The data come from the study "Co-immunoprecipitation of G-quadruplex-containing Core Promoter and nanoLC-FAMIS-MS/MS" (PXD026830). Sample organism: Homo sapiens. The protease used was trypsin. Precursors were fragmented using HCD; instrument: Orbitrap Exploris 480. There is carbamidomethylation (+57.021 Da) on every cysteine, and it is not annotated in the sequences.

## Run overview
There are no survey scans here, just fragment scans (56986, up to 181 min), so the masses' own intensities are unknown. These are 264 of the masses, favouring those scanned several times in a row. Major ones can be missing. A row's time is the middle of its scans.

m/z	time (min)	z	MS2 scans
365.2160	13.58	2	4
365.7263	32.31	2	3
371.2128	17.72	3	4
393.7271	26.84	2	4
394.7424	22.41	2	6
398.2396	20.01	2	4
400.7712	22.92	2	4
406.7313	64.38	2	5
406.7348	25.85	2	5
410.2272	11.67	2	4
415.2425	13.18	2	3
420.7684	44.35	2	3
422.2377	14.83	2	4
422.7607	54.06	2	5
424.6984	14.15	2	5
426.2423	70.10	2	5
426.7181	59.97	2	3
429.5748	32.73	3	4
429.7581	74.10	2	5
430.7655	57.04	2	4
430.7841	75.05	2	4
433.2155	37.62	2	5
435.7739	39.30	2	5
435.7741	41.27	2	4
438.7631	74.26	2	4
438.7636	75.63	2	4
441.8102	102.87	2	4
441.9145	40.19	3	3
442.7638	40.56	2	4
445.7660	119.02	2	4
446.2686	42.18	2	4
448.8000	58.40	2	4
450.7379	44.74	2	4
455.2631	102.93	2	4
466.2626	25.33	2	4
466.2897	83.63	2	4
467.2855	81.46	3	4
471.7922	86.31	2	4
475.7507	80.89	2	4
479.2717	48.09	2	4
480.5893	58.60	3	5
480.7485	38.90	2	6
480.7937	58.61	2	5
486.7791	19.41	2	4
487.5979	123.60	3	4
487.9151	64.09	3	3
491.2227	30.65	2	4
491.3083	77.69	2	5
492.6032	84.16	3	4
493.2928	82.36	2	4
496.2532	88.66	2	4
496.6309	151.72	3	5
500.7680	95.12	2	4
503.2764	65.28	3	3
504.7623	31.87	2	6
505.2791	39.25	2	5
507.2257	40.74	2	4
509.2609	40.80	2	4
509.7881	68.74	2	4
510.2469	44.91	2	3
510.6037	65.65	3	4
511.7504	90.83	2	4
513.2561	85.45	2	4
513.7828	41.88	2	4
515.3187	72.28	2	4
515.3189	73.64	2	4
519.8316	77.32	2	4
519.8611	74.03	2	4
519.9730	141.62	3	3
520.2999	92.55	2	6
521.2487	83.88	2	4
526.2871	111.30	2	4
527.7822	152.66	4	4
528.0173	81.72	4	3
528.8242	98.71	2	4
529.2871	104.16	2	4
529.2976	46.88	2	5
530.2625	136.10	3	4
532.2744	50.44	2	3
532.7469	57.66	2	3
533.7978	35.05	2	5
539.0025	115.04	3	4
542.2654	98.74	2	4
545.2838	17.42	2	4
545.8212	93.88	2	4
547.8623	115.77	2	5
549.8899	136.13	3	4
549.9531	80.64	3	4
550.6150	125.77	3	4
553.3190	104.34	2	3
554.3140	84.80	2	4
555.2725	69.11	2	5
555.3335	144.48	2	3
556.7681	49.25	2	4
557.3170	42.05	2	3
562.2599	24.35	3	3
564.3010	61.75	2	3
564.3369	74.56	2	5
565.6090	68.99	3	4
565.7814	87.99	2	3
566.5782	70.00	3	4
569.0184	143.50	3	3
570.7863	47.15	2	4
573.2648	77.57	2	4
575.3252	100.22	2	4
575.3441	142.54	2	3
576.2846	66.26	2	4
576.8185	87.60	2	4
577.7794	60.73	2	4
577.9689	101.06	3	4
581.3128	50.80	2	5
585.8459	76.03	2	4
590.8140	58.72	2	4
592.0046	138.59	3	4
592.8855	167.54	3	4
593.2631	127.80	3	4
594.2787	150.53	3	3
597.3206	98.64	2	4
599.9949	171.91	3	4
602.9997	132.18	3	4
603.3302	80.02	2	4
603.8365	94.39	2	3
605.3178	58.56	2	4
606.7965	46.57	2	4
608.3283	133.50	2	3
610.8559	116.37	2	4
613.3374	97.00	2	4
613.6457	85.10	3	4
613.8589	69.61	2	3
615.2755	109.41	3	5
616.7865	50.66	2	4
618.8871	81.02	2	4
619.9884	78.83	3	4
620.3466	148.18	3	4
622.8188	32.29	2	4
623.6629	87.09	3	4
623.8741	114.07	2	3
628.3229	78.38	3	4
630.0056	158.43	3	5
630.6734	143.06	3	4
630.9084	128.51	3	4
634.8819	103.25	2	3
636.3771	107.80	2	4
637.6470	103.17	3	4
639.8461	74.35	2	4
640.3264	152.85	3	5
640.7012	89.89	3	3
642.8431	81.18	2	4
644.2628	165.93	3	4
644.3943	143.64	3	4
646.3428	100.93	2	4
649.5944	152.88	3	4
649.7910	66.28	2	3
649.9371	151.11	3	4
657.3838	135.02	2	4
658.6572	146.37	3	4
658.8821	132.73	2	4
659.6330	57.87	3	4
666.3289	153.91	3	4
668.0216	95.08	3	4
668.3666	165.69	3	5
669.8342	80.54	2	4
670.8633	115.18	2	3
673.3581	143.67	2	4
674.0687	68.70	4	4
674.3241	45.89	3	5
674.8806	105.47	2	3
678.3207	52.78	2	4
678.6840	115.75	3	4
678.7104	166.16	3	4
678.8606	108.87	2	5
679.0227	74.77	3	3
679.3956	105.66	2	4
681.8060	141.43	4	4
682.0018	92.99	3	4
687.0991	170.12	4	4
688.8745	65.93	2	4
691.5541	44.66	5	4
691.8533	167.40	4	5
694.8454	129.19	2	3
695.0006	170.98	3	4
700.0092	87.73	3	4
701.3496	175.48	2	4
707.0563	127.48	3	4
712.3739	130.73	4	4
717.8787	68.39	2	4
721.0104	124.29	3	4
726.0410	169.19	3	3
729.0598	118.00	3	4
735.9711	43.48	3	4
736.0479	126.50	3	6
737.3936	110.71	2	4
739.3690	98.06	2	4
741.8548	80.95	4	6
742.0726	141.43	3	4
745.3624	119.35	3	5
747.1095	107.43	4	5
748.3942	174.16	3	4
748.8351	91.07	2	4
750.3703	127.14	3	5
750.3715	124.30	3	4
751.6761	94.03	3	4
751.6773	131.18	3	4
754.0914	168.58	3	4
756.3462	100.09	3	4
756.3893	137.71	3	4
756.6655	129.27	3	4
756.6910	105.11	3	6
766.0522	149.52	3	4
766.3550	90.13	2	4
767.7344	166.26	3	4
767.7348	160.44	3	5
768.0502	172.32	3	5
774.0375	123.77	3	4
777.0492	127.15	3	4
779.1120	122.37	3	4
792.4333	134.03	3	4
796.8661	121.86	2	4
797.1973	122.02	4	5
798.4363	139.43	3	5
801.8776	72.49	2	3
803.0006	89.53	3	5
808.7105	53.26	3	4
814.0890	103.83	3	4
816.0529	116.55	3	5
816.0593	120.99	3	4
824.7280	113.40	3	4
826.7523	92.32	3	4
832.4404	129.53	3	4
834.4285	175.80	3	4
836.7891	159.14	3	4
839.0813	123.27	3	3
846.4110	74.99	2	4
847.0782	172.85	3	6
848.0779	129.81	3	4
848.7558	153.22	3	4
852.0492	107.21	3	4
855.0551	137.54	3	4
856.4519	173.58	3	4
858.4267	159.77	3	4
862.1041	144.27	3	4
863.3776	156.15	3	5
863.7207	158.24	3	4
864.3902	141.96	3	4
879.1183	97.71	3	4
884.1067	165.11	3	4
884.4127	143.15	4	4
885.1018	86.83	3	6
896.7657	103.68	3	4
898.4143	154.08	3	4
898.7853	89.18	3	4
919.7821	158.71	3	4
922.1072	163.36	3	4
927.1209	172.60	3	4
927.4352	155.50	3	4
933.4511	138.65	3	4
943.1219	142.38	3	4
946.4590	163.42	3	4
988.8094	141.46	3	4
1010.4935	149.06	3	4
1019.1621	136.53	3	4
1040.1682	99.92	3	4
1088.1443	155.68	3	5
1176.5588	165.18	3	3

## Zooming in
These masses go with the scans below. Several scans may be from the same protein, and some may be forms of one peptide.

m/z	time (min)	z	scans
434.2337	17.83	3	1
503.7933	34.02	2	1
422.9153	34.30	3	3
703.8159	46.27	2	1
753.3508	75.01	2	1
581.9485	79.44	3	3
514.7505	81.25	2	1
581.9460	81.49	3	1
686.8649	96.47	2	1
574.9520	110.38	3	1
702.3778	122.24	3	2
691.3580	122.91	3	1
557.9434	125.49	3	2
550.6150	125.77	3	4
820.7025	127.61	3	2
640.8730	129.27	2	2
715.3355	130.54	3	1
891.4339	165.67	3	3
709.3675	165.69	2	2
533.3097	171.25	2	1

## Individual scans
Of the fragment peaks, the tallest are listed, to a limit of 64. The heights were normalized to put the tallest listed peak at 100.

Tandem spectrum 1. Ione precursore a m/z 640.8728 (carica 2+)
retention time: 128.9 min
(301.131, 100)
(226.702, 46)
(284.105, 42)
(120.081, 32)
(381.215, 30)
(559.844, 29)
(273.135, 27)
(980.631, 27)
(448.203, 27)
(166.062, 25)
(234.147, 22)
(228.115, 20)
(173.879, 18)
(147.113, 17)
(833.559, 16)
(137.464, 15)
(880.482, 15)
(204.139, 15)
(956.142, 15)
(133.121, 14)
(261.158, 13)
First choice: YHFLILLFSK, confident, 99%
Source protein: FACT complex subunit SSRP1 (SSRP1, Q08945)
Explained peaks:
  120.081 imm. F
  147.113 y1
  234.147 y2
  273.135 a2
  301.131 b2
  381.215 y3
  448.203 b3
  833.559 y7
  980.631 y8

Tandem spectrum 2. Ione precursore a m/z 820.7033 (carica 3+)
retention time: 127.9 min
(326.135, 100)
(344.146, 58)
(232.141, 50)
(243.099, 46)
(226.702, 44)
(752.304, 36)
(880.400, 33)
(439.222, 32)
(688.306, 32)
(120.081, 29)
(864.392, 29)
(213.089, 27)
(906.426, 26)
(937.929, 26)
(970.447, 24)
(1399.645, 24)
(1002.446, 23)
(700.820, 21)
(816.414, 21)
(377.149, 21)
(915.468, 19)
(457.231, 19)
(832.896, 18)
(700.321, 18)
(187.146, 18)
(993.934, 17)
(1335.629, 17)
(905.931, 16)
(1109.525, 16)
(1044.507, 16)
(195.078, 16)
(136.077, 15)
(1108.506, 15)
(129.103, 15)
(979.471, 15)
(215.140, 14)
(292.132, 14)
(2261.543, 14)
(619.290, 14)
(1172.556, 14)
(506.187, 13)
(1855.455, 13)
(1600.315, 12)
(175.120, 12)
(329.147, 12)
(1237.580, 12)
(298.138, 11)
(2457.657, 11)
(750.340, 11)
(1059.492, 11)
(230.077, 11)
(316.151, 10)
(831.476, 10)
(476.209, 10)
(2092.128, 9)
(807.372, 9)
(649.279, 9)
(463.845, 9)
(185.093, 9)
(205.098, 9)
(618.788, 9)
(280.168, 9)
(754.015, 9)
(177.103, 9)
First choice: (ac)-AETLEFNDVYQEVKGSM(ox)NDGR, confident, 99%
Source protein: FACT complex subunit SSRP1 (SSRP1, Q08945)
Explained peaks:
  120.081 imm. F
  136.077 imm. Y
  175.120 y1
  187.146 int(TL-CO)
  215.140 int(TL)
  230.077 int(ND)
  232.141 y2
  243.099 b2
  292.132 int(YQ)
  316.151 a3
  326.135 b3-H2O
  329.147 int(NDV)
  344.146 b3
  377.149 int(FND)
  439.222 b4-H2O
  457.231 b4
  506.187 int(EFND)
  618.788 y11²⁺
  688.306 y7-CH4SO
  700.321 y12²⁺
  700.820 y12²⁺+i
  752.304 y7
  807.372 y14²⁺
  864.392 y15²⁺
  880.400 y8
  905.931 y16-CH4SO²⁺
  906.426 y16-CH4SO²⁺+i
  915.468 y9-CH4SO
  937.929 y16²⁺
  970.447 y17-CH4SO²⁺
  979.471 y9
  993.934 y17-NH3²⁺
  1002.446 y17²⁺
  1044.507 y10-CH4SO
  1108.506 y10
  1109.525 y19²⁺
  1335.629 y12-CH4SO
  1399.645 y12

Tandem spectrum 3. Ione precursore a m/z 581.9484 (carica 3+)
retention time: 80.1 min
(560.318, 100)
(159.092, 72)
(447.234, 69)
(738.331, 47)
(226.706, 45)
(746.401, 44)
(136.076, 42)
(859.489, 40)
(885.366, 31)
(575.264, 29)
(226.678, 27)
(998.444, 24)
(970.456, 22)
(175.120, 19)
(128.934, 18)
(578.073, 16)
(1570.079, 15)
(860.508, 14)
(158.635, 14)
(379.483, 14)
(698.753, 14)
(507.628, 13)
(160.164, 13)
First choice: RPM(diox)SAYM(ox)LWLNASR, probable, 85%
Source protein: FACT complex subunit SSRP1 (SSRP1, Q08945)
Explained peaks:
  136.076 imm. Y
  159.092 imm. W
  175.120 y1
  447.234 y4
  560.318 y5
  575.264 b5
  738.331 b6
  746.401 y6
  859.489 y7
  885.366 b7
  970.456 a8
  998.444 b8

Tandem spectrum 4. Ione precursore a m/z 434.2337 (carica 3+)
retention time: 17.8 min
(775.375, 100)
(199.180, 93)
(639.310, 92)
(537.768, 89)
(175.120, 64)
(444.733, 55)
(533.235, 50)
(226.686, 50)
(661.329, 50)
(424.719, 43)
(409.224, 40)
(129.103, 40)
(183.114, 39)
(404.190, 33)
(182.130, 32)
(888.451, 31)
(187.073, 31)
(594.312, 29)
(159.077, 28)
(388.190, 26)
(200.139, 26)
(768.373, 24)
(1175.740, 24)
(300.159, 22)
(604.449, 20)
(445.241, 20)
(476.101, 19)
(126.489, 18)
First choice: IIGELNKENDR, confident, 99%
Source protein: GTP-binding protein 10 (GTPBP10, A4D1E9)
Explained peaks:
  159.077 int(GE-CO)
  175.120 y1
  187.073 int(GE)
  199.180 a2
  300.159 int(IGE)
  388.190 y6²⁺
  404.190 y3
  444.733 y7²⁺
  533.235 y4
  537.768 y9²⁺
  594.312 y10²⁺
  661.329 y5
  775.375 y6
  888.451 y7

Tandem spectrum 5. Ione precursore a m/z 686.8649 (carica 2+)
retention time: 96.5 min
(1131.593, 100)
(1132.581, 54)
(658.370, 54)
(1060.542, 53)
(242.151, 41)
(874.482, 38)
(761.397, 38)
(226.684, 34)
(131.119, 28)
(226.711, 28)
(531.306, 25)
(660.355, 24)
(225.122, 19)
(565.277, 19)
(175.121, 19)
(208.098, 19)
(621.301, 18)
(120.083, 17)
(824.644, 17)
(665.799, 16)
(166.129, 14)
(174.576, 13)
First choice: IQAGELTEGIWR, confident, 99%
Source protein: FACT complex subunit SSRP1 (SSRP1, Q08945)
Explained peaks:
  175.121 y1
  225.122 b2-NH3
  242.151 b2
  531.306 y4
  660.355 y5
  761.397 y6
  874.482 y7
  1060.542 y9
  1131.593 y10

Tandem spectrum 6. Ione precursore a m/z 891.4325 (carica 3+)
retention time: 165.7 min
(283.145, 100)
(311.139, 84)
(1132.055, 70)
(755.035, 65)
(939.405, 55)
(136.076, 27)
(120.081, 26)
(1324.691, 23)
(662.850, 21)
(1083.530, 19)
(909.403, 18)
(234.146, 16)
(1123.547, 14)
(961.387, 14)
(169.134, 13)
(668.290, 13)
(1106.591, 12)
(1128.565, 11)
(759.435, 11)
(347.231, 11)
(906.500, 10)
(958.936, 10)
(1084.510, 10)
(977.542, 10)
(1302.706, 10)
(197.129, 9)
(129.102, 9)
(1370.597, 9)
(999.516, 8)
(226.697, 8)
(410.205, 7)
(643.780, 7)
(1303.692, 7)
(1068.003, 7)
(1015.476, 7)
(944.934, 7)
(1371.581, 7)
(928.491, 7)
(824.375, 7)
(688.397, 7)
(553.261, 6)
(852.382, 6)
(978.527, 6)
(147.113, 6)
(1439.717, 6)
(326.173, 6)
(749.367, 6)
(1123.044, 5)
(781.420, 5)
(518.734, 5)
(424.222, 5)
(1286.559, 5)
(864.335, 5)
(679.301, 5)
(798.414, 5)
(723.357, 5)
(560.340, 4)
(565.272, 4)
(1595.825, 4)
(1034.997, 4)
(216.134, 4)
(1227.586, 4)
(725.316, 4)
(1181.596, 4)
First choice: FYVPPTQEDGVDPVEAFAQNVLSK, carrying a sodium ion in place of a proton (+21.982 Da) at an undetermined site, probable, 90%
Source protein: FACT complex subunit SSRP1 (SSRP1, Q08945)
Explained peaks:
  120.081 imm. F
  129.102 y1-H2O
  136.076 imm. Y
  147.113 y1
  169.134 int(VP-CO)
  197.129 int(VP)
  216.134 y2-H2O
  234.146 y2
  283.145 a2
  311.139 b2
  326.173 int(PVE)
  347.231 y3
  410.205 b3
  424.222 int(PPTQ)
  553.261 int(PPTQE)
  560.340 y5
  668.290 int(PPTQED)
  688.397 y6
  755.035 y21³⁺
  759.435 y7
  798.414 y15²⁺
  906.500 y8
  977.542 y9
  1034.997 y19²⁺
  1083.530 y20²⁺
  1106.591 y10
  1123.044 y21-H2O²⁺
  1123.547 y21-NH3²⁺
  1132.055 y21²⁺
  1181.596 y22²⁺
  1302.706 y12
  1370.597 b12
  1439.717 y13
  1595.825 y15

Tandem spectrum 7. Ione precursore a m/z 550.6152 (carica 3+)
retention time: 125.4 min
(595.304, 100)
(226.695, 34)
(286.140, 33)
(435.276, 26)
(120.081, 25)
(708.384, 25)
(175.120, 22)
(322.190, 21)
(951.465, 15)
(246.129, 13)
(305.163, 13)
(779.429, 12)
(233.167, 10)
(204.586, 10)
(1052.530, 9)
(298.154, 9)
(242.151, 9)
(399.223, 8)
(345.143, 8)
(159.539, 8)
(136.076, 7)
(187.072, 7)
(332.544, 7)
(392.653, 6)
First choice: ADVIQATGDAICIFR, confident, 99%
Source protein: FACT complex subunit SSRP1 (SSRP1, Q08945)
Explained peaks:
  120.081 imm. F
  175.120 y1
  187.072 b2
  242.151 int(IQ)
  286.140 b3
  298.154 y4²⁺
  305.163 y2-NH3
  322.190 y2
  345.143 int(ATGD)
  399.223 b4
  435.276 y3
  595.304 y4
  708.384 y5
  779.429 y6
  951.465 y8
  1052.530 y9

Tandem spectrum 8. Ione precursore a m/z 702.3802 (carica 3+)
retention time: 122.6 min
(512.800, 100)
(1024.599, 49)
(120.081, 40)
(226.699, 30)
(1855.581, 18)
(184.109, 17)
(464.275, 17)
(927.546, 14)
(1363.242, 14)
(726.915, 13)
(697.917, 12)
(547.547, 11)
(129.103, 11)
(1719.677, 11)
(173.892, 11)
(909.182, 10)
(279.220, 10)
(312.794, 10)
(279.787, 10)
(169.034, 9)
First choice: QMFFVISLDPPIKQGQTR, possible, 60%
Source protein: FACT complex subunit SSRP1 (SSRP1, Q08945), if the peptide is right
Explained peaks:
  120.081 imm. F
  464.275 y8²⁺
  512.800 y9²⁺
  726.915 y13²⁺
  927.546 y8
  1024.599 y9

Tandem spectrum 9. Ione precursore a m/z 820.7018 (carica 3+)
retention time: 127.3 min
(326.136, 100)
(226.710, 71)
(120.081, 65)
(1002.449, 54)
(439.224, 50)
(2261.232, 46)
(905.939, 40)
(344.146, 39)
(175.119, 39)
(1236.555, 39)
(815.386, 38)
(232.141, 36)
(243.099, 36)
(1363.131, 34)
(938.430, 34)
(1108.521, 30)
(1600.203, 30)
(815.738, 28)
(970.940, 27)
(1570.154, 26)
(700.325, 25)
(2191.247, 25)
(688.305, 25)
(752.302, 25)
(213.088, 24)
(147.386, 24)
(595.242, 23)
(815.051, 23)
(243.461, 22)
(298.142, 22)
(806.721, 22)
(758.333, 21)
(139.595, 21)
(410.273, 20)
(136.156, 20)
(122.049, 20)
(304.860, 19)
The same precursor as scan 2. The peaks in common include scan 2's b2, b3, y1, y2, y7, y10, y12²⁺ and y17²⁺.
First choice: (ac)-AETLEFNDVYQEVKGSM(ox)NDGR, probable, 90%
Source protein: FACT complex subunit SSRP1 (SSRP1, Q08945)
Explained peaks:
  120.081 imm. F
  175.119 y1
  232.141 y2
  243.099 b2
  326.136 b3-H2O
  344.146 b3
  439.224 b4-H2O
  688.305 y7-CH4SO
  700.325 y12²⁺
  752.302 y7
  1002.449 y17²⁺
  1108.521 y10
  1236.555 y11

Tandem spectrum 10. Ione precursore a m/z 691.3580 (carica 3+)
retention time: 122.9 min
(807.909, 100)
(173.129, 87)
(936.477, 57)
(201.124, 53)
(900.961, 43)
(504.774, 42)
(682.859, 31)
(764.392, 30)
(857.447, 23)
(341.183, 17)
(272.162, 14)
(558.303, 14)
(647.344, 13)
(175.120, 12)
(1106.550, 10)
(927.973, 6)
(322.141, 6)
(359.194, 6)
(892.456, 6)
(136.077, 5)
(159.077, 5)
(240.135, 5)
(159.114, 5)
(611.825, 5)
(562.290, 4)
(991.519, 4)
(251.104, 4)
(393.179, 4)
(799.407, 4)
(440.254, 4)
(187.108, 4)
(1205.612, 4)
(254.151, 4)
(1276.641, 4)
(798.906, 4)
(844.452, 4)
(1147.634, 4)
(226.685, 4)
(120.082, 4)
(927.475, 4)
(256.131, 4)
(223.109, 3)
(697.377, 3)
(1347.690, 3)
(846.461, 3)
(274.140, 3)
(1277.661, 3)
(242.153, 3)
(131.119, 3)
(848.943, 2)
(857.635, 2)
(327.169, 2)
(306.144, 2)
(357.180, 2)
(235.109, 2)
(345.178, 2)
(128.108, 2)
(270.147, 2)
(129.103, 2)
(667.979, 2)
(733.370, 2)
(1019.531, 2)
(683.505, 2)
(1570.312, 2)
First choice: SLASVSYAAVDFFRPSAQR, confident, 99%
Source protein: ATP-dependent RNA helicase DDX50 (DDX50, Q9BQ39)
Explained peaks:
  120.082 imm. F
  136.077 imm. Y
  159.077 int(AS)
  159.114 int(SV-CO)
  173.129 a2
  175.120 y1
  187.108 int(SV)
  201.124 b2
  223.109 int(SY-CO)
  235.109 int(YA)
  242.153 int(AAV)
  251.104 int(SY)
  254.151 b3-H2O
  256.131 int(PSA)
  272.162 b3
  274.140 int(SVS)
  306.144 int(YAA)
  322.141 int(SYA)
  341.183 b4-H2O
  345.178 int(ASVS)
  357.180 int(AAVD)
  359.194 b4
  393.179 int(SYAA)
  440.254 b5-H2O
  504.774 y8²⁺
  558.303 y5
  562.290 y9²⁺
  611.825 y10²⁺
  647.344 y11²⁺
  682.859 y12²⁺
  697.377 y6-NH3
  764.392 y13²⁺
  798.906 y14-H2O²⁺
  799.407 y14-H2O²⁺+i
  807.909 y14²⁺
  844.452 y7-NH3
  857.447 y15²⁺
  900.961 y16²⁺
  927.475 y17-H2O²⁺
  927.973 y17-NH3²⁺
  936.477 y17²⁺
  991.519 y8-NH3
  1106.550 y9-NH3
  1205.612 y10-NH3
  1276.641 y11-NH3
  1347.690 y12-NH3

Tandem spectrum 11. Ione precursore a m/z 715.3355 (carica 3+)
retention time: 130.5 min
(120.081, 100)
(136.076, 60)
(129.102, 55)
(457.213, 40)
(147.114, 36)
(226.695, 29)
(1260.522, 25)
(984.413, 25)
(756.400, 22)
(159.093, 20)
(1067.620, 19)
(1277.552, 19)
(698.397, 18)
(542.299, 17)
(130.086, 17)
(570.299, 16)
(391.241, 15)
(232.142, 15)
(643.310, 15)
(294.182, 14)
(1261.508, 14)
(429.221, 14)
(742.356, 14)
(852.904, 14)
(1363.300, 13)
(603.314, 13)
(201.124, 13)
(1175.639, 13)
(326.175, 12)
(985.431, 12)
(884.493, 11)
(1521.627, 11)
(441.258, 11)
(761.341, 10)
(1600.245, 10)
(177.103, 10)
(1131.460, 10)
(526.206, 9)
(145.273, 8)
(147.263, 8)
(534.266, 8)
First choice: YDGFRESEFEKLSDFFK, confident, 99%
Source protein: FACT complex subunit SSRP1 (SSRP1, Q08945)
Explained peaks:
  120.081 imm. F
  129.102 y1-H2O
  130.086 y1-NH3
  136.076 imm. Y
  147.114 y1
  201.124 int(LS)
  294.182 y2
  441.258 y3
  643.310 y5
  742.356 b12-H2O²⁺
  756.400 y6
  884.493 y7
  984.413 b8
  1131.460 b9
  1260.522 b10

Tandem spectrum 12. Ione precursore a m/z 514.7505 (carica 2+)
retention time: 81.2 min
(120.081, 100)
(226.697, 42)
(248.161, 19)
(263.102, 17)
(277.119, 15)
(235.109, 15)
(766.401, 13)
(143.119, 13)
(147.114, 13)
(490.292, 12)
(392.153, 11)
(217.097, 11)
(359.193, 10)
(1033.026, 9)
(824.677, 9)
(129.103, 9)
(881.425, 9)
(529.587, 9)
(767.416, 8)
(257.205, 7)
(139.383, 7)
First choice: FDFEIETK, confident, 99%
Source protein: FACT complex subunit SSRP1 (SSRP1, Q08945)
Explained peaks:
  120.081 imm. F
  129.103 y1-H2O
  147.114 y1
  235.109 a2
  248.161 y2
  263.102 b2
  277.119 int(FE)
  359.193 y3-H2O
  490.292 y4
  766.401 y6
  881.425 y7

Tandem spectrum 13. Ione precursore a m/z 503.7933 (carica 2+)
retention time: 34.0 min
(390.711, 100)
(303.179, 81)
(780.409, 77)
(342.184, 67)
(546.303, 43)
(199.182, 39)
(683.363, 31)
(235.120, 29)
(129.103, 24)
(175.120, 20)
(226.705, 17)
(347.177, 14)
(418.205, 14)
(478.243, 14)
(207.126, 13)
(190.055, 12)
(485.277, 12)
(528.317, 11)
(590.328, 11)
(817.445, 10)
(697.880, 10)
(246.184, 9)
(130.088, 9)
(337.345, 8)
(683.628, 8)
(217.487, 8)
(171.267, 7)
First choice: LLPHKDQR, confident, 99%
Source protein: FACT complex subunit SSRP1 (SSRP1, Q08945)
Explained peaks:
  175.120 y1
  199.182 a2
  207.126 int(PH-CO)
  235.120 int(PH)
  303.179 y2
  342.184 y5²⁺
  390.711 y6²⁺
  418.205 y3
  478.243 int(PHKD)
  546.303 y4
  683.363 y5
  780.409 y6

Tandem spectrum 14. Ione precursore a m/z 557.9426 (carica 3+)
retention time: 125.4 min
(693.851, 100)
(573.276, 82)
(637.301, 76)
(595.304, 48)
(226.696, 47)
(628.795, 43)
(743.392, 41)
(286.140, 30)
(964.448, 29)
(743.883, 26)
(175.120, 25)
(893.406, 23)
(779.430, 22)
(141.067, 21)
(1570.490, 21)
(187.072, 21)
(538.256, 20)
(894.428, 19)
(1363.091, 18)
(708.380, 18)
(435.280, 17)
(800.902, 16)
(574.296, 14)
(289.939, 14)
Against scan 7, the neutral mass is about 21.98 Da heavier. Recurring here: that scan's b2, b3, y1, y3, y4, y5 and y6.
First choice: ADVIQATGDAICIFR with a sodium ion in place of a proton (+21.982 Da) (unlocalised), probable, 90%
Source protein: FACT complex subunit SSRP1 (SSRP1, Q08945)
Explained peaks:
  175.120 y1
  187.072 b2
  286.140 b3
  435.280 y3
  573.276 y10²⁺
  595.304 y4
  628.795 y11-NH3²⁺
  637.301 y11²⁺
  693.851 y12²⁺
  708.380 y5
  743.392 y13²⁺
  779.430 y6
  800.902 y14²⁺
  893.406 b9
  964.448 b10

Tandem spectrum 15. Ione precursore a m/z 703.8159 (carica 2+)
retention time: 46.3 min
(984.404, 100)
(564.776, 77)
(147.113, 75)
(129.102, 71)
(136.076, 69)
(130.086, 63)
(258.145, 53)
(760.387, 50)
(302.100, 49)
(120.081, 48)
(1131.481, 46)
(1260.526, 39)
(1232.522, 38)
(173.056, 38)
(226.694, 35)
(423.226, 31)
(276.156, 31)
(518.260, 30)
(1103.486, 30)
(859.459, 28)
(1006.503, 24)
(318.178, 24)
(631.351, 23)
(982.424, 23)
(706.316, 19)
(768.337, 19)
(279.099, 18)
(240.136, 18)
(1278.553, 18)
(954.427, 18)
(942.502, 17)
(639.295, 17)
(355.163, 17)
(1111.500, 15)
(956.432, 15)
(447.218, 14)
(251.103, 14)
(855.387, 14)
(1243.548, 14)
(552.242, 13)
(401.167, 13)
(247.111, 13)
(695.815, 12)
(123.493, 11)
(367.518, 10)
Against scan 11, the neutral mass is about 737.37 Da lighter. Recurring here: that scan's b8, b9, b10 and y1.
First choice: YDGFRESEFEK, confident, 99%
Source protein: FACT complex subunit SSRP1 (SSRP1, Q08945)
Explained peaks:
  120.081 imm. F
  129.102 y1-H2O
  130.086 y1-NH3
  136.076 imm. Y
  147.113 y1
  251.103 a2
  258.145 y2-H2O
  276.156 y2
  279.099 b2
  423.226 y3
  564.776 y9²⁺
  639.295 b5
  768.337 b6
  984.404 b8
  1103.486 a9
  1111.500 y9-NH3
  1131.481 b9
  1232.522 a10
  1243.548 y10
  1260.526 b10
Another precursor seems to contribute: GDEVM(ox)VELAENGK [z=2] - b2 173.056, b3 302.100, y3 318.178, b4 401.167, y5 518.260, y7 760.387, y8 859.459

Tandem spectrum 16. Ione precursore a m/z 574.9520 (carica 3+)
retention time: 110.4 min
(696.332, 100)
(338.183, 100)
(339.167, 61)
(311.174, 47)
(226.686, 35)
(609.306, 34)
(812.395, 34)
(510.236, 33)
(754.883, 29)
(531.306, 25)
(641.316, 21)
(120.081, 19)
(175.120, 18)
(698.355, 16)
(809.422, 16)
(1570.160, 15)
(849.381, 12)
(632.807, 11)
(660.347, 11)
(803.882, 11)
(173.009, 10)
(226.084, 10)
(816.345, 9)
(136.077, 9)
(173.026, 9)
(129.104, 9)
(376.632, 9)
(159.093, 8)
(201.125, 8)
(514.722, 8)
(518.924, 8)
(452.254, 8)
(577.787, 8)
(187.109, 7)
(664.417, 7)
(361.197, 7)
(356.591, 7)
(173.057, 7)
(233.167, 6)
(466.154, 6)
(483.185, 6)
Compared with scan 5, the neutral mass is about 350.12 Da heavier. Shared peaks include that scan's y1, y4 and y5.
First choice: VDNIQAGELTEGIWR and a sodium ion in place of a proton (+21.982 Da), position not fixed by the fragments, probable, 90%
Source protein: FACT complex subunit SSRP1 (SSRP1, Q08945)
Explained peaks:
  159.093 imm. W
  175.120 y1
  187.109 a2
  361.197 y2
  531.306 y4
  632.807 y11-NH3²⁺
  641.316 b6
  660.347 y5
  698.355 b7
  754.883 y13²⁺
  803.882 y14-NH3²⁺
  812.395 y14²⁺
  849.381 b8

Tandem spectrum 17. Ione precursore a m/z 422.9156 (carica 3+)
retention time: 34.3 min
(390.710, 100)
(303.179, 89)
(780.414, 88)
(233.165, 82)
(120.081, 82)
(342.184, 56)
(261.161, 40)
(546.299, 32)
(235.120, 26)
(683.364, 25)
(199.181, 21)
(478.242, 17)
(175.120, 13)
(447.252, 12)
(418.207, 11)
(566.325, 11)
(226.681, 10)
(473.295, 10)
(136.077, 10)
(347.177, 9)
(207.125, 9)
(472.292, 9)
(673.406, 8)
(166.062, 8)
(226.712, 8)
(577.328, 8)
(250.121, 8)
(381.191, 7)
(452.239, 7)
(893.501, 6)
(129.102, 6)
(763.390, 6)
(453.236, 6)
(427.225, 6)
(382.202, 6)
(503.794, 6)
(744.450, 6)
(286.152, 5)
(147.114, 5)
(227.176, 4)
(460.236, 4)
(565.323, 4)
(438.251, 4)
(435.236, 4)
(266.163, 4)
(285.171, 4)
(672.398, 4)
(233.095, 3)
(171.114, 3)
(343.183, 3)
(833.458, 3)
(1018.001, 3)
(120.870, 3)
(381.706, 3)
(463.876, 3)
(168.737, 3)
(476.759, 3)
Relative to scan 13, the neutral mass is about 260.15 Da heavier. Shared peaks include that scan's y1, y2, y3, y4, y5, y5²⁺, y6 and y6²⁺.
First choice: LFLLPHKDQR, confident, 99%
Source protein: FACT complex subunit SSRP1 (SSRP1, Q08945)
Explained peaks:
  120.081 imm. F
  175.120 y1
  199.181 int(LL-CO)
  207.125 int(PH-CO)
  227.176 int(LL)
  233.165 a2
  235.120 int(PH)
  261.161 b2
  266.163 int(HK)
  286.152 y2-NH3
  303.179 y2
  342.184 y5²⁺
  381.191 int(HKD)
  381.706 y6-H2O²⁺
  382.202 y6-NH3²⁺
  390.710 y6²⁺
  418.207 y3
  438.251 y7-H2O²⁺
  447.252 y7²⁺
  478.242 int(PHKD)
  503.794 y8²⁺
  546.299 y4
  577.328 y9²⁺
  683.364 y5
  763.390 y6-NH3
  780.414 y6
  893.501 y7

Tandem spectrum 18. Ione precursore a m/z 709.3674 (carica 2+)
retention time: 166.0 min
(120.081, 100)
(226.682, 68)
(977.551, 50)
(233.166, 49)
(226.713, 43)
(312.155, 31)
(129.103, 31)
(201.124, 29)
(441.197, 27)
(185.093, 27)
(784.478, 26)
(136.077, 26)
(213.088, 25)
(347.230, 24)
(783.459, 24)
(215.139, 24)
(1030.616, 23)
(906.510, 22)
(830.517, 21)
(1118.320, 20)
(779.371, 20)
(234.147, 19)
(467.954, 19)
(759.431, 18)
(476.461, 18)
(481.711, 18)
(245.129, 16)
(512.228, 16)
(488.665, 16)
Against scan 6, this peptide measures about 1254.56 Da lighter. Recurring here: scan 6's y2, y3, y7, y8 and y9.
First choice: DPVEAFAQNVLSK, confident, 99%
Source protein: FACT complex subunit SSRP1 (SSRP1, Q08945)
Explained peaks:
  120.081 imm. F
  129.103 y1-H2O
  185.093 a2
  201.124 int(LS)
  213.088 b2
  234.147 y2
  312.155 b3
  347.230 y3
  441.197 b4
  512.228 b5
  759.431 y7
  906.510 y8
  977.551 y9

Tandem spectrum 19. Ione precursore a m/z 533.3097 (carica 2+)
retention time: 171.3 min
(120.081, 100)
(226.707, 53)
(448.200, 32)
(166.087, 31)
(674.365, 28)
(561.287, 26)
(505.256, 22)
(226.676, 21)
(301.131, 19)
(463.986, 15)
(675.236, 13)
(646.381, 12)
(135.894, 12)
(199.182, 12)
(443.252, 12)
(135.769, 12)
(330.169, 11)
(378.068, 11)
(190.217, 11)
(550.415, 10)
Relative to scan 1, the neutral mass is about 215.13 Da lighter. Recurring here: that scan's b2 and b3. Moved by the same mass: that scan's y3 to 166.087 (y1 here).
First choice: YHFLILLF, confident, 99%
Source protein: FACT complex subunit SSRP1 (SSRP1, Q08945)
Explained peaks:
  120.081 imm. F
  166.087 y1
  301.131 b2
  448.200 b3
  561.287 b4
  674.365 b5

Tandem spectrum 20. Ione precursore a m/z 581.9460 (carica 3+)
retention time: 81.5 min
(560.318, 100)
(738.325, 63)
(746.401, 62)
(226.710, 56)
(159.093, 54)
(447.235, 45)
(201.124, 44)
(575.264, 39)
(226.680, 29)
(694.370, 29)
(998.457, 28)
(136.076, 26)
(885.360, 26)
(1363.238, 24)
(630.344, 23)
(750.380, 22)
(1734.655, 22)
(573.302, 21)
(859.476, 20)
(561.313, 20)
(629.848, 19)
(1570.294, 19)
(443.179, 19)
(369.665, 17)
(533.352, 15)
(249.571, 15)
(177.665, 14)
First choice: RPM(diox)SAYM(ox)LWLNASR, unlikely, 35%
Source protein: FACT complex subunit SSRP1 (SSRP1, Q08945), if the peptide is right
Explained peaks:
  136.076 imm. Y
  159.093 imm. W
  369.665 b6²⁺
  443.179 b7²⁺
  447.235 y4
  560.318 y5
  575.264 b5
  738.325 b6
  746.401 y6
  859.476 y7
  885.360 b7
  998.457 b8

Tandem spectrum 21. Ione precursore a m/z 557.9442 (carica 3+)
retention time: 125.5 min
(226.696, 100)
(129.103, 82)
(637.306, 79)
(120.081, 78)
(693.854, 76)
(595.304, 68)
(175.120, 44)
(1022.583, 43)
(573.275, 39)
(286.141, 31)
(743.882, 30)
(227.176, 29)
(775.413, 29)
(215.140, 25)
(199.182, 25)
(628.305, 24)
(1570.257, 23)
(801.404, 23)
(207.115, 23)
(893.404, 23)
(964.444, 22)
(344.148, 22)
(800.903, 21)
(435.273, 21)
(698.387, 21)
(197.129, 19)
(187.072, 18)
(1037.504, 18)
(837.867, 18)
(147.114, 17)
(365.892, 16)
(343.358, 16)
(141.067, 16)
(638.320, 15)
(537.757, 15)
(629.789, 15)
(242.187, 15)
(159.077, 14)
Same precursor as scan 14 and at about the same time. The peaks in common include that scan's b10, y1, y3, y4, y10²⁺, y11²⁺, y12²⁺ and y14²⁺.
First choice: ADVIQATGDAICIFR with a sodium ion in place of a proton (+21.982 Da); the site is not settled, probable, 90%
Source protein: FACT complex subunit SSRP1 (SSRP1, Q08945)
Explained peaks:
  120.081 imm. F
  159.077 a2
  175.120 y1
  187.072 b2
  286.141 b3
  435.273 y3
  537.757 y9²⁺
  573.275 y10²⁺
  595.304 y4
  628.305 y11-H2O²⁺
  637.306 y11²⁺
  693.854 y12²⁺
  800.903 y14²⁺
  801.404 y14²⁺+i
  893.404 b9
  964.444 b10

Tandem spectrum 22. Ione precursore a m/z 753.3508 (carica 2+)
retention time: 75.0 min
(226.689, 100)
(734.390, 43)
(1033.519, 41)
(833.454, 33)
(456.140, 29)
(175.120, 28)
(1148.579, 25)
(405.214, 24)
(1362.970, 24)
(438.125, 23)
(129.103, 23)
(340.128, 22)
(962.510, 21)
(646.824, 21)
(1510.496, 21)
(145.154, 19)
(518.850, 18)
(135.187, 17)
First choice: QNDDAEVSLMEVR, confident, 99%
Source protein: FACT complex subunit SSRP1 (SSRP1, Q08945)
Explained peaks:
  175.120 y1
  340.128 b3-H2O
  456.140 b4-NH3
  734.390 y6
  833.454 y7
  962.510 y8
  1033.519 y9
  1148.579 y10

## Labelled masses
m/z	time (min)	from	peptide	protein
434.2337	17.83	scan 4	IIGELNKENDR	GTPBP10
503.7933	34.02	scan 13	LLPHKDQR	SSRP1
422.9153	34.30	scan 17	LFLLPHKDQR	SSRP1
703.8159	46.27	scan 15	YDGFRESEFEK	SSRP1
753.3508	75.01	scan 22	QNDDAEVSLMEVR	SSRP1
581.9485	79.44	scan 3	RPM(diox)SAYM(ox)LWLNASR	SSRP1
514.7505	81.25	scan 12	FDFEIETK	SSRP1
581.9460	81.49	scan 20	RPM(diox)SAYM(ox)LWLNASR (only a guess)	SSRP1, if the peptide is right
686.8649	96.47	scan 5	IQAGELTEGIWR	SSRP1
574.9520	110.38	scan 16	VDNIQAGELTEGIWR plus a sodium ion in place of a proton (+21.982 Da), site not determined	SSRP1
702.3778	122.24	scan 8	QMFFVISLDPPIKQGQTR (uncertain)	SSRP1, if the peptide is right
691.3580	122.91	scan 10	SLASVSYAAVDFFRPSAQR	DDX50
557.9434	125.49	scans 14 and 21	ADVIQATGDAICIFR, carrying a sodium ion in place of a proton (+21.982 Da) at an undetermined site	SSRP1
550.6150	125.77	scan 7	ADVIQATGDAICIFR	SSRP1
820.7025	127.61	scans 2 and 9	(ac)-AETLEFNDVYQEVKGSM(ox)NDGR	SSRP1
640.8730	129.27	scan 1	YHFLILLFSK	SSRP1
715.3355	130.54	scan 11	YDGFRESEFEKLSDFFK	SSRP1
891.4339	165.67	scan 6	FYVPPTQEDGVDPVEAFAQNVLSK + a sodium ion in place of a proton (+21.982 Da) (site open)	SSRP1
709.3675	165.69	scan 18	DPVEAFAQNVLSK	SSRP1
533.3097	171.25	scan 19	YHFLILLF	SSRP1

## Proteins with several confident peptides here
- Scans 1, 2, 3, 5, 6, 7, 9, 11, 12, 13, 14, 15, 16, 17, 18, 19, 21 and 22: 15 peptides of FACT complex subunit SSRP1 (SSRP1, Q08945). These scans cover residues 2-22, 40-54, 74-90, 152-203, 242-251, 270-279, 389-396 and 549-562 of its 709 residues. Scans 8 and 20 may belong here too.